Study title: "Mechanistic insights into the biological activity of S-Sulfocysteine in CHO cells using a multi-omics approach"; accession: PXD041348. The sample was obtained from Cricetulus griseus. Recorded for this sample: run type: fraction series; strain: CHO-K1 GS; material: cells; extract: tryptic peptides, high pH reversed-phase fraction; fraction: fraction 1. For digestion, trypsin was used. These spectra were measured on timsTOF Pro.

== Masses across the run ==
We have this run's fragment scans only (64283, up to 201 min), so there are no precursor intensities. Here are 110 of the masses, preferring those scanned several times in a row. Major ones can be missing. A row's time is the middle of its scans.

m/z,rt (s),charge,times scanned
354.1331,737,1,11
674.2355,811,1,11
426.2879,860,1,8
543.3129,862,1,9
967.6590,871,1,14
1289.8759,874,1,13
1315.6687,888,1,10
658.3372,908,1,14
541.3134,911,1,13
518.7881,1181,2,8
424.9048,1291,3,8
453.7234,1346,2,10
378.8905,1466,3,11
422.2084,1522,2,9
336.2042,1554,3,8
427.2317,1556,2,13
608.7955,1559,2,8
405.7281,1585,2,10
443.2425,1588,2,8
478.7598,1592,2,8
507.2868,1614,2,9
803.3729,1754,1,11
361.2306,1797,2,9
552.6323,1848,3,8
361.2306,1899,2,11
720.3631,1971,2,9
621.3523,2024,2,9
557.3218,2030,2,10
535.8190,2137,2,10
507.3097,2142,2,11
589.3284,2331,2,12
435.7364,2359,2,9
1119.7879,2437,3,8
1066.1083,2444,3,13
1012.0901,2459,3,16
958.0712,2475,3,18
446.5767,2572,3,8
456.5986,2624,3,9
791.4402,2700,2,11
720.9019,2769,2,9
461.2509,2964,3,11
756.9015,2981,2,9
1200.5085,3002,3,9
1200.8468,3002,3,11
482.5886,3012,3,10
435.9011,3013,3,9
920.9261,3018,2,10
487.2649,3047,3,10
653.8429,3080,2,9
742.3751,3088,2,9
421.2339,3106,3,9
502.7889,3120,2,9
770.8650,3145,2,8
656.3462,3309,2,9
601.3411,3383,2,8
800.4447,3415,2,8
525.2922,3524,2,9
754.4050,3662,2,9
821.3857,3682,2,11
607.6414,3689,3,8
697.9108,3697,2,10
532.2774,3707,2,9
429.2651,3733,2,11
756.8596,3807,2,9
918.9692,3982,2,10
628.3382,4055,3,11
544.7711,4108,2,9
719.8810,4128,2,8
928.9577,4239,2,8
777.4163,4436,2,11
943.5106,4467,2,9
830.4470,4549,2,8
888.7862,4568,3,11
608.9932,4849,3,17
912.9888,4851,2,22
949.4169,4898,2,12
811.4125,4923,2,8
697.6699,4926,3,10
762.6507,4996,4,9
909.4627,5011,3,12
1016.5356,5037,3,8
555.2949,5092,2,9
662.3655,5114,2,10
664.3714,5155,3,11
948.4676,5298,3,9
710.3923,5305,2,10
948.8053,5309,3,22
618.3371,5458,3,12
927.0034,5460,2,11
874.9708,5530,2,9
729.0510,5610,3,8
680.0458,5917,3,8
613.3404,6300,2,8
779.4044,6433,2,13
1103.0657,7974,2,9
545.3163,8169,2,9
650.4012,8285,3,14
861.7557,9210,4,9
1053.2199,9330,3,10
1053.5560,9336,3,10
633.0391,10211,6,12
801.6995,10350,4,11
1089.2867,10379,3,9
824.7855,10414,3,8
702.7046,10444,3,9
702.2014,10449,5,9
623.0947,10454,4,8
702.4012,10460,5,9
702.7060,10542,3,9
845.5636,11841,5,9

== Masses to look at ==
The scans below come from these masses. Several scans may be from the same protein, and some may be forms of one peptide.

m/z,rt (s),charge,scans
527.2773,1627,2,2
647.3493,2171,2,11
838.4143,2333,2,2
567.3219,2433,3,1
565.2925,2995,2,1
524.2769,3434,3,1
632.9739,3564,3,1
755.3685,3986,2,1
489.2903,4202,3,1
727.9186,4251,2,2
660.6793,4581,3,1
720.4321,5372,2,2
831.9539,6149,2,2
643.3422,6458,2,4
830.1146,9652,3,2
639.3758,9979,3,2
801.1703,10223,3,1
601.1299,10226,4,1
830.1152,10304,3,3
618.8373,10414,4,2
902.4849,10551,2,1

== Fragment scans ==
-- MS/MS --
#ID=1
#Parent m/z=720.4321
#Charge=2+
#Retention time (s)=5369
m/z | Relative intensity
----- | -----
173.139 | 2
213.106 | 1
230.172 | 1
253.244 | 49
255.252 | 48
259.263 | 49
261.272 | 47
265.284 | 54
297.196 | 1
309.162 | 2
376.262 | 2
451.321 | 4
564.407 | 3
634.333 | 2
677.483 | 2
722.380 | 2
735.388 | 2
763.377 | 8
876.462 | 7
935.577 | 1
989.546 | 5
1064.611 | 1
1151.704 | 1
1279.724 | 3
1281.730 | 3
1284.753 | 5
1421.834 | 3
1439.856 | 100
Sequences that fit: {"(+304.21)-AEEELIK(+304.21)": "90%"}
Fragment assignments: 1439.856 precursor, 763.377 b4, 876.462 b5, 989.546 b6, 451.321 y1, 564.407 y2, 677.483 y3, 634.333 b3, 735.388 a4, 1064.611 y6, 935.577 y5

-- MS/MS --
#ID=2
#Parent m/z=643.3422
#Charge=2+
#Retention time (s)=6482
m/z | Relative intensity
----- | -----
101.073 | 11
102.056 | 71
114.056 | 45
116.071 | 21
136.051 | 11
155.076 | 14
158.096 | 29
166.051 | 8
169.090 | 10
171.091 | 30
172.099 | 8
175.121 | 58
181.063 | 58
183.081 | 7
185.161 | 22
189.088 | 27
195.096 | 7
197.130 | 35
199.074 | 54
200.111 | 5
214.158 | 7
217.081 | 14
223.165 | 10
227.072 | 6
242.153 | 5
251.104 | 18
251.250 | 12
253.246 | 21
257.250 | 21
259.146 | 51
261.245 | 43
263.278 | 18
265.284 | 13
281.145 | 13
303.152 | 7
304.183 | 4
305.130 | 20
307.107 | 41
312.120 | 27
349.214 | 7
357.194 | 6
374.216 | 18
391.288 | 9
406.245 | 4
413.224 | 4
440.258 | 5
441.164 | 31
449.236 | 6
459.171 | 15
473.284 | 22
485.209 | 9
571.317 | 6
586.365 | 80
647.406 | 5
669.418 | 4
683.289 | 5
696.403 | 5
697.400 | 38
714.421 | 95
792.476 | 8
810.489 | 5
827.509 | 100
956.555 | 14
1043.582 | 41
Sequences that fit: {"(+42.01)-AESELQLVAQR": "99%"}
Fragment assignments: 827.509 y7, 714.421 y6, 586.365 y5, 102.056 imm E, 175.121 y1, 114.056 b1, 1043.582 y9, 697.400 y6-NH3, 441.164 b4-H2O, 312.120 b3-H2O, 189.088 internal-ES-CO, 473.284 y4, 374.216 y3, 459.171 b4, 217.081 internal-ES, 956.555 y8, 357.194 y3-NH3, 683.289 b6-NH3, 810.489 y7-NH3

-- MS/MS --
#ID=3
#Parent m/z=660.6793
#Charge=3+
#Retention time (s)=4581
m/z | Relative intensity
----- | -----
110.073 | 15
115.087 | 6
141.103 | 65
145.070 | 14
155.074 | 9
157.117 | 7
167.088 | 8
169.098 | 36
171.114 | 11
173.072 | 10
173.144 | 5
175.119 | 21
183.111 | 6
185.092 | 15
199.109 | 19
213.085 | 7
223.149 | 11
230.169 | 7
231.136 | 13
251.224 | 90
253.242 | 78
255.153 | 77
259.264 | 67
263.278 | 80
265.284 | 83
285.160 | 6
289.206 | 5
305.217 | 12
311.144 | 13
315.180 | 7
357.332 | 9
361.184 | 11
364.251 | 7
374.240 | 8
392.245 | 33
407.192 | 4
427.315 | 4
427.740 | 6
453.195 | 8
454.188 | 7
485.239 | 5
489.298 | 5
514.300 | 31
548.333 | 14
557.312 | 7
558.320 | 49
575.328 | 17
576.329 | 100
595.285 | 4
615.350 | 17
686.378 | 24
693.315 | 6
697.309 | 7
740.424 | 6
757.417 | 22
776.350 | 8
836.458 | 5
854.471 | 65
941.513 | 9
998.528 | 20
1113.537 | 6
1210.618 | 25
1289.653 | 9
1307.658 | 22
Sequences that fit: {"(+304.21)-SPSPPPDGSPAATPEIR": "99%"}
Fragment assignments: 576.329 b3, 854.471 y8, 558.320 b3-H2O, 392.245 b1, 514.300 y4, 1210.618 y12, 686.378 y6, 1307.658 y13, 757.417 y7, 175.119 y1, 998.528 y10, 615.350 y5, 548.333 a3, 1289.653 y13-H2O, 941.513 y9, 364.251 a1, 427.740 y8²⁺, 1113.537 y11, 836.458 y8-H2O, 489.298 b2, 407.192 internal-PPPD

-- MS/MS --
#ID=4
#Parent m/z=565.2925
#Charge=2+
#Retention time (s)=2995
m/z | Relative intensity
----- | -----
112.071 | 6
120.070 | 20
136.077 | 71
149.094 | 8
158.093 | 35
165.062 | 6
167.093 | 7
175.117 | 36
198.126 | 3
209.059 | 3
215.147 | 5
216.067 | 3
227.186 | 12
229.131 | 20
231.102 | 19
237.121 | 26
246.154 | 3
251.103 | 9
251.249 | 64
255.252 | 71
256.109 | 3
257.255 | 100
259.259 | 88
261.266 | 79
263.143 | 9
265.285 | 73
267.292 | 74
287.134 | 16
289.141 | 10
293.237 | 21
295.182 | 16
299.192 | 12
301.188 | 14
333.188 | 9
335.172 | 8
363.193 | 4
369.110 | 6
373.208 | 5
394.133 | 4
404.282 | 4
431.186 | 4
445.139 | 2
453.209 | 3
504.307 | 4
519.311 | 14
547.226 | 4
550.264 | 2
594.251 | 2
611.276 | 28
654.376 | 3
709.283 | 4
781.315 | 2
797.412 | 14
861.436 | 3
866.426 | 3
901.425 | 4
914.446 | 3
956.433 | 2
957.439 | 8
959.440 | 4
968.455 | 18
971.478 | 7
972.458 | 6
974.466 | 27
Sequences that fit: {"(+304.21)-VDYDSAR": "95%"}
Fragment assignments: 136.077 imm Y, 175.117 y1, 158.093 y1-NH3, 611.276 y5, 229.131 y2-NH3, 797.412 b4, 519.311 b2, 333.188 y3, 709.283 y6-NH3, 431.186 y4-NH3, 404.282 b1, 246.154 y2, 654.376 a3, 866.426 b5-H2O, 594.251 y5-NH3

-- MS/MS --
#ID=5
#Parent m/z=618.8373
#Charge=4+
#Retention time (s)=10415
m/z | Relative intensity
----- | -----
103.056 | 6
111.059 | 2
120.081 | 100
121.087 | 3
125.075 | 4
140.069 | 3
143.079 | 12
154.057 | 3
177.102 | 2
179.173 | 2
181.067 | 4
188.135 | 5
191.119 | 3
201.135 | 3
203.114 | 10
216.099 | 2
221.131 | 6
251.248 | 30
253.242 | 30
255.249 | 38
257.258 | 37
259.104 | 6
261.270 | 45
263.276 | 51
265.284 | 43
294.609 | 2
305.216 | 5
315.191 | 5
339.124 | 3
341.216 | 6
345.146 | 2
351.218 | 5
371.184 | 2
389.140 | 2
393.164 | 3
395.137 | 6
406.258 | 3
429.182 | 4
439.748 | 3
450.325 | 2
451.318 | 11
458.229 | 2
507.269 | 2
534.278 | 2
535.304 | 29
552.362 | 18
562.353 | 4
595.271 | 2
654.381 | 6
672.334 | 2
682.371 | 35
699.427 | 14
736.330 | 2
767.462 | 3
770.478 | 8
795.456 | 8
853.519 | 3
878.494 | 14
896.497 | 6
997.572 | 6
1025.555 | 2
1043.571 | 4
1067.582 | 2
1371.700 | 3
Sequences that fit: {"(+304.21)-TEFLTFMNTELAAFTK(+304.21)": "99%"}
Fragment assignments: 120.081 imm F, 682.371 b3, 535.304 b2, 552.362 y2, 878.494 b5-H2O, 699.427 y3, 451.318 y1, 770.478 y4, 795.456 b4, 896.497 b5, 341.216 y3-H2O²⁺, 654.381 a3, 305.216 intact tag, 1043.571 b6, 406.258 b1, 1371.700 b9-H2O, 767.462 a4, 1025.555 b6-H2O

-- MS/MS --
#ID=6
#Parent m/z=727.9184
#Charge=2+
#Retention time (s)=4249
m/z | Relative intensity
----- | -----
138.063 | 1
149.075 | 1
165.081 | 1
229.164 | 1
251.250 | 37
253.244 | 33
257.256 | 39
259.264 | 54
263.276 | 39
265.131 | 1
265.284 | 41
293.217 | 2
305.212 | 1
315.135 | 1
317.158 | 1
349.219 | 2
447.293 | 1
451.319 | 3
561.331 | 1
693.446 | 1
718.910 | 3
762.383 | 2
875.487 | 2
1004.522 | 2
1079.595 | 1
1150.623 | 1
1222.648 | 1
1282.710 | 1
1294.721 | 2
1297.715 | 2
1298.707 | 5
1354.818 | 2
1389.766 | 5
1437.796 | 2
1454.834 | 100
Sequences that fit: {"(+304.21)-AAGEELEK(+304.21)": "90%"}
Fragment assignments: 1454.834 precursor, 718.910 precursor-H2O²⁺, 451.319 y1, 762.383 b5, 1004.522 b7, 875.487 b6, 1079.595 y7, 693.446 y3, 305.212 intact tag, 447.293 b2

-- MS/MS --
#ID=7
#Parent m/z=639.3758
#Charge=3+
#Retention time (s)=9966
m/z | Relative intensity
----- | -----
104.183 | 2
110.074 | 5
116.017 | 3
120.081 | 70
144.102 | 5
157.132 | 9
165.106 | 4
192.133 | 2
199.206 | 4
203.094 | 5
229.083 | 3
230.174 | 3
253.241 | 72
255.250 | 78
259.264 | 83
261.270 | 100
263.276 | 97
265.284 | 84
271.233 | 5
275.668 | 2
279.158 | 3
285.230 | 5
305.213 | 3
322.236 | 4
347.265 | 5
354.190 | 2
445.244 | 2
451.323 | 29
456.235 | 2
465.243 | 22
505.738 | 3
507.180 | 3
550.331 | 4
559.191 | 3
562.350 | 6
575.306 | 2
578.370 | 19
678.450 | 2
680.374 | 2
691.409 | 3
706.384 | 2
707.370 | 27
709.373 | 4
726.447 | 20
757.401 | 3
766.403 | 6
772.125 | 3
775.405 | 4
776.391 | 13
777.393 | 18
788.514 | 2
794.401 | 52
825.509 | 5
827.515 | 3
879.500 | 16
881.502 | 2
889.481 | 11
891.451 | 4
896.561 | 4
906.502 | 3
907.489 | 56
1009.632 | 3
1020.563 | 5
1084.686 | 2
Sequences that fit: {"(+304.21)-C(+57.02)IESLIAVFQK(+304.21)": "99%"}
Fragment assignments: 120.081 imm F, 907.489 b5, 794.401 b4, 451.323 y1, 707.370 b3, 465.243 b1, 726.447 y3, 776.391 b4-H2O, 889.481 b5-H2O, 562.350 y2-NH3, 766.403 a4, 1020.563 b6, 825.509 y4, 896.561 y5, 550.331 a2, 305.213 intact tag, 1009.632 y6

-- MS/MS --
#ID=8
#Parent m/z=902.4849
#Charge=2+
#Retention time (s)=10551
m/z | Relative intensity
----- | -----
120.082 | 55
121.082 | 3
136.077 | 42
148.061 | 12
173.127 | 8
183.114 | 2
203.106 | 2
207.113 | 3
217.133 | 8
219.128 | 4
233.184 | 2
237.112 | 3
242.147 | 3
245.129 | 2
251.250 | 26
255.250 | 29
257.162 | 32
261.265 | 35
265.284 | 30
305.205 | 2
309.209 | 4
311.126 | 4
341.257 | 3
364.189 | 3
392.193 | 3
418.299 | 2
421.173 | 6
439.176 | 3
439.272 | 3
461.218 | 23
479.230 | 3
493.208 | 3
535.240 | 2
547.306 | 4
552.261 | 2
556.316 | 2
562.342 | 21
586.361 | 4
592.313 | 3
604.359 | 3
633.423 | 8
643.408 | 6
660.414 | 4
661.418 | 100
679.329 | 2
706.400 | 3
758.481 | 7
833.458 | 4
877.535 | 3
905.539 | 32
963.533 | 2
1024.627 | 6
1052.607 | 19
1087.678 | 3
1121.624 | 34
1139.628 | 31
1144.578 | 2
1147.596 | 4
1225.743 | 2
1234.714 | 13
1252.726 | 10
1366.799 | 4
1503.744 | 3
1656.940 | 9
Sequences that fit: {"(+304.21)-LGSVPFFSLLQYE": "90%"}
Fragment assignments: 661.418 b4, 120.082 imm F, 136.077 imm Y, 1121.624 b8-H2O, 905.539 b6, 1139.628 b8, 562.342 b3, 1052.607 b7, 1234.714 b9-H2O, 148.061 y1, 1252.726 b9, 1656.940 b12, 633.423 a4, 217.133 internal-PF-CO, 758.481 b5, 643.408 b4-H2O, 421.173 y3-H2O, 311.126 y2, 479.230 internal-PFFS, 592.313 internal-PFFSL, 392.193 internal-PFF, 439.176 y3, 242.147 internal-LQ, 245.129 internal-PF, 552.261 y4, 535.240 y4-NH3, 418.299 b1

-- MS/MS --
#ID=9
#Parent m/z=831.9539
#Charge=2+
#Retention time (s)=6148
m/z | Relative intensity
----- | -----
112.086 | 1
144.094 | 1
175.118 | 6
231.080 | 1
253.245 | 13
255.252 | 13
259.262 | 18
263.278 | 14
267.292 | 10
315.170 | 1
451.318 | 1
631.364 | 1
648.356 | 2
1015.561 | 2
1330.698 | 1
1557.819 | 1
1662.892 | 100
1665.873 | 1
Sequences that fit: {"(+304.21)-EVDTQLLQDAAR": "60%"}
Fragment assignments: 1662.892 precursor, 175.118 y1, 648.356 b3, 1015.561 y9, 112.086 imm R-NH3

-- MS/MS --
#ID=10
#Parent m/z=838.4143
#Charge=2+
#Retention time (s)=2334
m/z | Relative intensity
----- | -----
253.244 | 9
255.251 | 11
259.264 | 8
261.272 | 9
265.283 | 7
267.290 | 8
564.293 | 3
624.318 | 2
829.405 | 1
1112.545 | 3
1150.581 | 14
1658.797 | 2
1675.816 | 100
Sequences that fit: {"(+304.21)-GSDPSTNQRPPSE": "60%"}
Fragment assignments: 1675.816 precursor, 564.293 b3, 1112.545 y10, 624.318 b9²⁺, 829.405 precursor-H2O²⁺

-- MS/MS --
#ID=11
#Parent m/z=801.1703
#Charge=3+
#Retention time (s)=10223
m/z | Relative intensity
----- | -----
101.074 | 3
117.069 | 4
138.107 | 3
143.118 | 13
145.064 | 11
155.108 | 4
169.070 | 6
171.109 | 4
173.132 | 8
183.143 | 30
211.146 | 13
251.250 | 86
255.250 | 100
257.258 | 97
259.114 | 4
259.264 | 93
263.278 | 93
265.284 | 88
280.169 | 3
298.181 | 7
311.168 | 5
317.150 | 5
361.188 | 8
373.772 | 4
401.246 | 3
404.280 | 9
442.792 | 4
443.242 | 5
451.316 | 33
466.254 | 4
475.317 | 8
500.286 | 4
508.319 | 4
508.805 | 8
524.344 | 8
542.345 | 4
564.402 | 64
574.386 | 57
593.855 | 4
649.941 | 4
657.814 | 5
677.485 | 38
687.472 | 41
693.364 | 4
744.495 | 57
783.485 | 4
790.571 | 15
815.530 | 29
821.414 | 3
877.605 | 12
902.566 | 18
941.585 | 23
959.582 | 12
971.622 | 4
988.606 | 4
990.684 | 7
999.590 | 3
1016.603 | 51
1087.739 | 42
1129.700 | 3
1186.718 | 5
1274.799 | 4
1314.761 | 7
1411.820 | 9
Sequences that fit: {"(+304.21)-VAVLGASGGIGQPLSLLLK(+304.21)": "99%"}
Fragment assignments: 564.402 y2, 574.386 b3, 744.495 b5, 1016.603 b9, 1087.739 y7, 687.472 b4, 677.485 y3, 451.316 y1, 815.530 b6, 902.566 b7, 790.571 y4, 959.582 b8, 877.605 y5, 1411.820 b13, 404.280 b1, 475.317 b2, 524.344 internal-PLSLL, 1314.761 b12, 990.684 y6, 1186.718 b11, 988.606 a9, 1129.700 b10

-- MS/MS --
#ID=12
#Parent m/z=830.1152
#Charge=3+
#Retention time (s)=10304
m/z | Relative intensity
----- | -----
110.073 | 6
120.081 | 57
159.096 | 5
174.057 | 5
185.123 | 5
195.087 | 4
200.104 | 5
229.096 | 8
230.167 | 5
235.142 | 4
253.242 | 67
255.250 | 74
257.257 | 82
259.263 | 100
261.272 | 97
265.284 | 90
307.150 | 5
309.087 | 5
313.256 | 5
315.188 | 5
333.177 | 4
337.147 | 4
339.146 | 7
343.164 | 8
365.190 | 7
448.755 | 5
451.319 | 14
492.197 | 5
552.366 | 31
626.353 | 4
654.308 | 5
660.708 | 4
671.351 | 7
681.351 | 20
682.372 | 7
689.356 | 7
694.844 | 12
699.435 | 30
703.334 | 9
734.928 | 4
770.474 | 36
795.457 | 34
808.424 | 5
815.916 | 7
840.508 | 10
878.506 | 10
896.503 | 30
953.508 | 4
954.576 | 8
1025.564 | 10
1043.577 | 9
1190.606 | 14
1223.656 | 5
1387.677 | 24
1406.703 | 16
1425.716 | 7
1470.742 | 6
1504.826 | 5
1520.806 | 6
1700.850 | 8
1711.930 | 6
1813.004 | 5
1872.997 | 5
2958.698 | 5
Relative to scan 5, this peptide measures about 16.00 Da heavier. Recurring here: scan 5's b3, b4, b5, b6, y1, y2, y3 and y4.
Sequences that fit: {"(+304.21)-TEFLTFM(+15.99)NTELAAFTK(+304.21)": "99%"}
Fragment assignments: 120.081 imm F, 770.474 y4, 795.457 b4, 552.366 y2, 699.435 y3, 896.503 b5, 1387.677 b9-H2O, 1190.606 b7, 451.319 y1, 1025.564 b6-H2O, 1043.577 b6, 1700.850 b12-H2O, 682.372 b3, 1470.742 b10-CH4SO

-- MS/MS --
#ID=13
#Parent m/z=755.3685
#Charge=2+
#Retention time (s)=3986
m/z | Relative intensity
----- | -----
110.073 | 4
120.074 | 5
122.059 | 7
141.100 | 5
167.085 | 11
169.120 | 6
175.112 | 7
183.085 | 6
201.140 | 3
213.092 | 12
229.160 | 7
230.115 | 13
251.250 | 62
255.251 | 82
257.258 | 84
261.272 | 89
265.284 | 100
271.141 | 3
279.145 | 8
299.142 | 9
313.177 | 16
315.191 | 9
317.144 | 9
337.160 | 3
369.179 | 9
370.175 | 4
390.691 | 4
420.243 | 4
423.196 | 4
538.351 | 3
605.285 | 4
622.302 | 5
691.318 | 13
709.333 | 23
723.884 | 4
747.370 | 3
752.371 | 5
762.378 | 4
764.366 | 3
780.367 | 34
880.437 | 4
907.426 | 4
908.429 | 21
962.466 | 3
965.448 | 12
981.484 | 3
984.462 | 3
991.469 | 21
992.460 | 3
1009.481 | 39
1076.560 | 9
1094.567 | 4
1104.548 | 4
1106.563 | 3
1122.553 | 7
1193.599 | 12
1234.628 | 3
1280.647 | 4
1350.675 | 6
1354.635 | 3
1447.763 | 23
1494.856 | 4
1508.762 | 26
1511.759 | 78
Sequences that fit: {"(+304.21)-DDSSAQTLASPN": "99%"}
Fragment assignments: 1009.481 b7, 780.367 b5, 709.333 b4, 991.469 b7-H2O, 908.429 b6, 691.318 b4-H2O, 230.115 y2, 1193.599 b9, 317.144 y3, 1122.553 b8, 622.302 b3, 752.371 a5, 420.243 b1, 1094.567 a8, 370.175 y4-H2O, 880.437 a6, 1280.647 b10, 1104.548 b8-H2O, 992.460 b7-NH3, 981.484 a7

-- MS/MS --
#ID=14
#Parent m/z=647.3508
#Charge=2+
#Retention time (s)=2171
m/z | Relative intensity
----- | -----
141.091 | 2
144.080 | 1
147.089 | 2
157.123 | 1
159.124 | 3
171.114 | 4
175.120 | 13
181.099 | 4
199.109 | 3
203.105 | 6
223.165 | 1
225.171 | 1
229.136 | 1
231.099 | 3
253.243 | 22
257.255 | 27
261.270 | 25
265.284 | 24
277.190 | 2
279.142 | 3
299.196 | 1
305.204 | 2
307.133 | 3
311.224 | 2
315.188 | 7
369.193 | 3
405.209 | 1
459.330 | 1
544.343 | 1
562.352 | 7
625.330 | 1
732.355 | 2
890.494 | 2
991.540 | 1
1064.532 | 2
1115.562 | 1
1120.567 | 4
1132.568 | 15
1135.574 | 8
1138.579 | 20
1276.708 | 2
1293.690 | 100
Sequences that fit: {"(+42.01)-SK(+304.21)PTETER": "90%"}
Fragment assignments: 1293.690 precursor, 175.120 y1, 562.352 b2, 732.355 y6, 405.209 y3, 544.343 b2-H2O

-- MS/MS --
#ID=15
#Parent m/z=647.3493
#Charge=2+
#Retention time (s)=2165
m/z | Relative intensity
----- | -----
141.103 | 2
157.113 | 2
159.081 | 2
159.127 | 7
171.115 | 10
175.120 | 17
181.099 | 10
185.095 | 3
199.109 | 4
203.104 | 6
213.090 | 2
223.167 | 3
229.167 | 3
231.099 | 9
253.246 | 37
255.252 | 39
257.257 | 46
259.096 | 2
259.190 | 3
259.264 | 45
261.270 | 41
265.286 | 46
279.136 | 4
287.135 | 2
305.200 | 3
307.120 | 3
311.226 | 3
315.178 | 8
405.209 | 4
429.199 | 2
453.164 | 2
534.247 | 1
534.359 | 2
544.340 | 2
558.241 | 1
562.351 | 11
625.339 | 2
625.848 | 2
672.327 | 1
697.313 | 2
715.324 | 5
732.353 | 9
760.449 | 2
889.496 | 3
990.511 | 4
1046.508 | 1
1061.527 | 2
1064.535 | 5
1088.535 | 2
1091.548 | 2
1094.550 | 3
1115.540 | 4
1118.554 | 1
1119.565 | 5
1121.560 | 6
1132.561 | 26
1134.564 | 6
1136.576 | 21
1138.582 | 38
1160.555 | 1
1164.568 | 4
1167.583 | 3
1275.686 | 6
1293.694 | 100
Same precursor as scan 14 and at about the same time. The peaks in common include scan 14's b2, y1, y3 and y6.
Sequences that fit: {"(+42.01)-SK(+304.21)PTETER": "90%"}
Fragment assignments: 1293.694 precursor, 175.120 y1, 562.351 b2, 732.353 y6, 1119.565 b7, 715.324 y6-NH3, 405.209 y3, 889.496 b5, 287.135 y2-NH3, 534.359 a2, 544.340 b2-H2O, 760.449 b4, 534.247 y4

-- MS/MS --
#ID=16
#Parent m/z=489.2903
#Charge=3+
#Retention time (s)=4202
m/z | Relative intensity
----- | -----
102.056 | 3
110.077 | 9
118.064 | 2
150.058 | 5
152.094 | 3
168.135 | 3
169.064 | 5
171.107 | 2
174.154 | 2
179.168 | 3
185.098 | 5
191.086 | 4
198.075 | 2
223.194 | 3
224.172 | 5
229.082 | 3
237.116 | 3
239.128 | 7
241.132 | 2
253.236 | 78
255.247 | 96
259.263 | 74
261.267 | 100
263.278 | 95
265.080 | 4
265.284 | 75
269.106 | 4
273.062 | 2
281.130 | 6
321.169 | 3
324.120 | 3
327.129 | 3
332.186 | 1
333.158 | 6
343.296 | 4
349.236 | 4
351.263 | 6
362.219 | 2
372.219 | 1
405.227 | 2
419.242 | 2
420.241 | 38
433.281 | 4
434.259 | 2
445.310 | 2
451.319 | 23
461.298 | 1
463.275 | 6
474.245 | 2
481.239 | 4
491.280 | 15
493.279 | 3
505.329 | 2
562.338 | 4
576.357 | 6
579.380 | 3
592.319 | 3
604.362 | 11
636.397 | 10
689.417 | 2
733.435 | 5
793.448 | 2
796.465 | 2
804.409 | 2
Sequences that fit: {"(+304.21)-DALEPGQK(+304.21)": "90%"}
Fragment assignments: 420.241 b1, 451.319 y1, 491.280 b2, 604.362 b3, 636.397 y3, 579.380 y2, 102.056 imm E

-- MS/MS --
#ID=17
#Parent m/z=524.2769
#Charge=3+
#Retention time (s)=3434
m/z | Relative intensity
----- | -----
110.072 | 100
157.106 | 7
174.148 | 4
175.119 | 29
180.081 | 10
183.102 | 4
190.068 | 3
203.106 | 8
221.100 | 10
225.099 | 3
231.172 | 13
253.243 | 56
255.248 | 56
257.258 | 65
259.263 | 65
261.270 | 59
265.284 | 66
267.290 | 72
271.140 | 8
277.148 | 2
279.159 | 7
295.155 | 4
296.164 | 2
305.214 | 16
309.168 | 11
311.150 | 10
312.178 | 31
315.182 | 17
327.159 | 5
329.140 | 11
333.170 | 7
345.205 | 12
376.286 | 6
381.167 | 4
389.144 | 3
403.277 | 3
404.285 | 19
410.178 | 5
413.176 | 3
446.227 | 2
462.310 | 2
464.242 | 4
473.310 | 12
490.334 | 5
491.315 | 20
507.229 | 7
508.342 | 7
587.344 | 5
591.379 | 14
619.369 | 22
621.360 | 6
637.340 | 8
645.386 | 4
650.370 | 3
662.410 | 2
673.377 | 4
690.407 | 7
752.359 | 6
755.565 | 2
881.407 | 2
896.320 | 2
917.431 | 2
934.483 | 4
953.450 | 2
Sequences that fit: {"(+304.21)-VSQAEDIPDHR": "99%"}
Fragment assignments: 110.072 imm H, 312.178 y2, 175.119 y1, 619.369 b3, 491.315 b2, 404.285 b1, 305.214 intact tag, 591.379 a3, 473.310 b2-H2O, 637.340 y5, 507.229 y4-NH3, 690.407 b4, 376.286 a1, 752.359 y6, 410.178 y3-NH3, 295.155 y2-NH3, 673.377 b4-NH3, 934.483 b6, 881.407 y7, 662.410 a4

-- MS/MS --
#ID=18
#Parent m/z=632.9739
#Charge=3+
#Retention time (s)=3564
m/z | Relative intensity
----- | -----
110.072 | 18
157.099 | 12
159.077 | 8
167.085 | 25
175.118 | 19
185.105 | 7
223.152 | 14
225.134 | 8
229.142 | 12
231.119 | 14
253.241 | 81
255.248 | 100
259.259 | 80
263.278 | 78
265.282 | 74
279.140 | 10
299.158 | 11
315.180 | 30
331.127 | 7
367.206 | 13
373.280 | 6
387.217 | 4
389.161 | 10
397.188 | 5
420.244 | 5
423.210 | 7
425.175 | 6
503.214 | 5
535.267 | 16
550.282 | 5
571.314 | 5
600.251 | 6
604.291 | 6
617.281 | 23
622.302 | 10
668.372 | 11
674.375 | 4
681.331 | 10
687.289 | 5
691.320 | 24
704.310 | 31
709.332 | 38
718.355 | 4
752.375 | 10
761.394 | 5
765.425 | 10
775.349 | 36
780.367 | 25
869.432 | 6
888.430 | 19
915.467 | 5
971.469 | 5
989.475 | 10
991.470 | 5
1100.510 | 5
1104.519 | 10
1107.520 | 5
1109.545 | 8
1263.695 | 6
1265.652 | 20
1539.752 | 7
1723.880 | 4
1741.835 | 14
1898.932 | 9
Relative to scan 13, the neutral mass is about 387.18 Da heavier. Recurring here: that scan's b1, b3, b4 and b5. Shifted by that mass: scan 13's y2 to 617.281 (y5 here), y3 to 704.310 (y6 here).
Sequences that fit: {"(+304.21)-DDSSAQTLASPNAC(+57.02)R": "99%"}
Fragment assignments: 709.332 b4, 775.349 y7, 704.310 y6, 780.367 b5, 691.320 b4-H2O, 617.281 y5, 175.118 y1, 888.430 y8, 535.267 b2, 752.375 a5, 622.302 b3, 389.161 y3-NH3, 681.331 a4, 989.475 y9, 604.291 b3-H2O, 600.251 y5-NH3, 420.244 b1, 687.289 y6-NH3, 991.470 b7-H2O, 1100.510 y10-NH3, 971.469 y9-H2O

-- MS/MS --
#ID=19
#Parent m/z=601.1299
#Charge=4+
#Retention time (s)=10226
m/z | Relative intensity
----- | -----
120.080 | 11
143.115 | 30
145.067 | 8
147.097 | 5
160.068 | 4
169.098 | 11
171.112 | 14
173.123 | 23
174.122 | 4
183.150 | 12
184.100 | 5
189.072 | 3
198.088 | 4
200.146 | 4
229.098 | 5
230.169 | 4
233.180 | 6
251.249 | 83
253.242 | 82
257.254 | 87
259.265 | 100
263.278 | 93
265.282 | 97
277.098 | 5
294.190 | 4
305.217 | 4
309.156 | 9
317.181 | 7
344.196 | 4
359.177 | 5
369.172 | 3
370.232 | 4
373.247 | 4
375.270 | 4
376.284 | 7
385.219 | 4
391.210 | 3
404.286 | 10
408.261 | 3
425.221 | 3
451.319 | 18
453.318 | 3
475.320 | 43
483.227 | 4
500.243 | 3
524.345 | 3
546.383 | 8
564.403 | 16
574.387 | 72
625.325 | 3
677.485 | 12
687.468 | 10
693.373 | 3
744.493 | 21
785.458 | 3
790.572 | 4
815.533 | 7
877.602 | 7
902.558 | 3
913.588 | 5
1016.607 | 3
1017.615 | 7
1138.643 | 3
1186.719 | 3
Same neutral mass as scan 11, in a different charge state and at about the same time. Recurring here: scan 11's b7, b9, b11, y1, y2, y3, y4 and y5.
Sequences that fit: {"(+304.21)-VAVLGASGGIGQPLSLLLK(+304.21)": "99%"}
Fragment assignments: 574.387 b3, 475.320 b2, 744.493 b5, 451.319 y1, 564.403 y2, 677.485 y3, 687.468 b4, 404.286 b1, 877.602 y5, 376.284 a1, 815.533 b6, 790.572 y4, 902.558 b7, 524.345 internal-PLSLL, 1016.607 b9, 1186.719 b11

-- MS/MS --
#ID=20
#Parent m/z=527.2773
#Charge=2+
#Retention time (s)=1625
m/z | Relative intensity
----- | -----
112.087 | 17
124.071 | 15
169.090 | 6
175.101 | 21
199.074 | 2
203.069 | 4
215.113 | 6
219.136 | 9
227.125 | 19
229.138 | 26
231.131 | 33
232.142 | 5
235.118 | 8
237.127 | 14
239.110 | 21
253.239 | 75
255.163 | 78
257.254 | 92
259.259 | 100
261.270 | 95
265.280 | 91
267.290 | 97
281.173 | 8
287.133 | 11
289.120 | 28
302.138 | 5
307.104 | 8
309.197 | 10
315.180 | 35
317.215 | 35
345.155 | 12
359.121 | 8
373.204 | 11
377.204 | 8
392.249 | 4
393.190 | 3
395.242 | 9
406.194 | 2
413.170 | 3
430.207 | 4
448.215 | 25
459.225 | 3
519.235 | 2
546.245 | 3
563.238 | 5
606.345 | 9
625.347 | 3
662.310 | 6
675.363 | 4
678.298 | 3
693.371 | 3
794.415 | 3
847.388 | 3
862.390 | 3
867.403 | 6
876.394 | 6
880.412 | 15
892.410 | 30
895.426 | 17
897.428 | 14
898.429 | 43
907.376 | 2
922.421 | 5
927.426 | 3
Sequences that fit: {"(+304.21)-SVDSEGR": "90%"}
Fragment assignments: 448.215 y4, 112.087 imm R-NH3, 606.345 b3, 662.310 y6, 215.113 y2-NH3, 232.142 y2, 563.238 y5, 430.207 y4-H2O, 675.363 b4-H2O, 392.249 b1, 693.371 b4

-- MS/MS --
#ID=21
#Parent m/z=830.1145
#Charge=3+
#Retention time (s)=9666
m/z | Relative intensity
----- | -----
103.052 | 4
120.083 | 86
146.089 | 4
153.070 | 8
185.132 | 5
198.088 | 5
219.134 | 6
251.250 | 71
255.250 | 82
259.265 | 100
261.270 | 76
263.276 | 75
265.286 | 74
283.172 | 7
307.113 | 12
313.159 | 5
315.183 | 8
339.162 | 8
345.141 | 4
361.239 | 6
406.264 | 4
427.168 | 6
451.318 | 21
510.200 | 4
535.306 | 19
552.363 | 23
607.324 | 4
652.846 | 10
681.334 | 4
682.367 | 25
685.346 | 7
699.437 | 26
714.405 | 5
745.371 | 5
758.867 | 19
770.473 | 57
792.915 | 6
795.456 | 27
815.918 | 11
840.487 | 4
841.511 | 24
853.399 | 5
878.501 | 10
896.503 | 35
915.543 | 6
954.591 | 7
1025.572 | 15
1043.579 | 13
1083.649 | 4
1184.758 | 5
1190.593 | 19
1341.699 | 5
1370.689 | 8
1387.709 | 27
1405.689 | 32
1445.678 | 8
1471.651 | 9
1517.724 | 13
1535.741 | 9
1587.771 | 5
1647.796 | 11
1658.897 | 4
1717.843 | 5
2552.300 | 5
The same precursor as scan 12, but 11 min earlier. The peaks in common include that scan's b4, b5, b6, b7, y1, y2, y3 and y4.
Sequences that fit: {"(+304.21)-TEFLTFM(+15.99)NTELAAFTK(+304.21)": "99%"}
Fragment assignments: 120.083 imm F, 770.473 y4, 896.503 b5, 1405.689 b9, 795.456 b4, 1387.709 b9-H2O, 699.437 y3, 682.367 b3, 841.511 y5, 552.363 y2, 451.318 y1, 535.306 b2, 1190.593 b7, 1025.572 b6-H2O, 1517.724 b10-NH3, 1043.579 b6, 1647.796 b11, 878.501 b5-H2O, 954.591 y6, 1341.699 b9-CH4SO, 1083.649 y7, 406.264 b1, 345.141 internal-NTE, 510.200 internal-TFM(+15.99)N

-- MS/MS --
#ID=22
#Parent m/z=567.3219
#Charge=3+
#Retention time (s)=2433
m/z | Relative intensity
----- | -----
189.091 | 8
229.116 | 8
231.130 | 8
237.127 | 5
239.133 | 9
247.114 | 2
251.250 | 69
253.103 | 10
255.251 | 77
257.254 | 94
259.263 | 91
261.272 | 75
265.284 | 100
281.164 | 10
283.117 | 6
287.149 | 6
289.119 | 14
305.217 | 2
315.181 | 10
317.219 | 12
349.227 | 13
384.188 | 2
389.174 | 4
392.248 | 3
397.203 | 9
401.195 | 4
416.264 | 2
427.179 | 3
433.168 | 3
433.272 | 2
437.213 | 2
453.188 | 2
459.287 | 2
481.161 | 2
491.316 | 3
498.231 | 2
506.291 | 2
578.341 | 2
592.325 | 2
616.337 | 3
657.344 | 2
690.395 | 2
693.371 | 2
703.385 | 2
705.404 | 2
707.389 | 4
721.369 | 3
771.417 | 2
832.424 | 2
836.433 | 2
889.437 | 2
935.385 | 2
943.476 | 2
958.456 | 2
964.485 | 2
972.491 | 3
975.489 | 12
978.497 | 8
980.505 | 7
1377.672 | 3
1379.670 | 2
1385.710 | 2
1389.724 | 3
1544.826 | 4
Sequences that fit: {"(+304.21)-SVSEEQEK(+304.21)R": "90%"}
Fragment assignments: 707.389 b4, 491.316 b2, 392.248 b1, 578.341 b3, 836.433 b5, 964.485 b6, 305.217 intact tag

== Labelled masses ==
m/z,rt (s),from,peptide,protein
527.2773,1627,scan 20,(+304.21)-SVDSEGR,Tbc1d15
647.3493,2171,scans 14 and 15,(+42.01)-SK(+304.21)PTETER,Protein S100 (A0A061II04)
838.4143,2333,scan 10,(+304.21)-GSDPSTNQRPPSE (uncertain),"Tbc1d15, if the peptide is right"
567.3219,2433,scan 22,(+304.21)-SVSEEQEK(+304.21)R,Tbc1d15
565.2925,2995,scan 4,(+304.21)-VDYDSAR,Bin1
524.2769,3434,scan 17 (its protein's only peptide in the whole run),(+304.21)-VSQAEDIPDHR,Camsap1 (rests on one peptide)
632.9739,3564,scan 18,(+304.21)-DDSSAQTLASPNAC(+57.02)R,Tbc1d15
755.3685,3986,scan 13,(+304.21)-DDSSAQTLASPN,Tbc1d15
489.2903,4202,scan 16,(+304.21)-DALEPGQK(+304.21),APRT
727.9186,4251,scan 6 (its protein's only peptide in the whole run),(+304.21)-AAGEELEK(+304.21),Med12 (rests on one peptide)
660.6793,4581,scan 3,(+304.21)-SPSPPPDGSPAATPEIR,Bin1
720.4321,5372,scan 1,(+304.21)-AEEELIK(+304.21),Bin1
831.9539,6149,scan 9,(+304.21)-EVDTQLLQDAAR (uncertain),"U6 snRNA-associated Sm-like protein LSm2 (A0A061IM03), if the peptide is right"
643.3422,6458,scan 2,(+42.01)-AESELQLVAQR,APRT
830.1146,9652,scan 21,(+304.21)-TEFLTFM(+15.99)NTELAAFTK(+304.21),Protein S100 (A0A061II04)
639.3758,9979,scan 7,(+304.21)-C(+57.02)IESLIAVFQK(+304.21),Protein S100 (A0A061II04)
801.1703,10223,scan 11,(+304.21)-VAVLGASGGIGQPLSLLLK(+304.21),Mdh2
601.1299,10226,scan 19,(+304.21)-VAVLGASGGIGQPLSLLLK(+304.21),Mdh2
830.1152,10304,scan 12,(+304.21)-TEFLTFM(+15.99)NTELAAFTK(+304.21),Protein S100 (A0A061II04)
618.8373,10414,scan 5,(+304.21)-TEFLTFMNTELAAFTK(+304.21),Protein S100 (A0A061II04)
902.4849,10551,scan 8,(+304.21)-LGSVPFFSLLQYE,APRT

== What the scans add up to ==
- Scans 1, 3 and 4: 3 peptides of Myc box-dependent-interacting protein 1 (Bin1, A0A8C2QFS0). These scans cover residues 148-154, 205-211 and 296-312 of its 607 residues.
- Scans 2, 8 and 16: 3 peptides of Adenine phosphoribosyltransferase (APRT, P47952). These scans cover residues 2-12, 115-122 and 168-180 of its 180 residues.
- Scans 5, 7, 12, 14, 15 and 21: 3 peptides of Protein S100 (H671_1g3381, A0A061II04). These scans cover residues 2-20 and 34-49 of its 106 residues.
- Scans 13, 18, 20 and 22: 4 peptides of TBC1 domain family member 15 (Tbc1d15, A0A8C2MJC3). These scans cover residues 308-314, 375-383 and 655-669 of its 673 residues. Scan 10 may belong here too.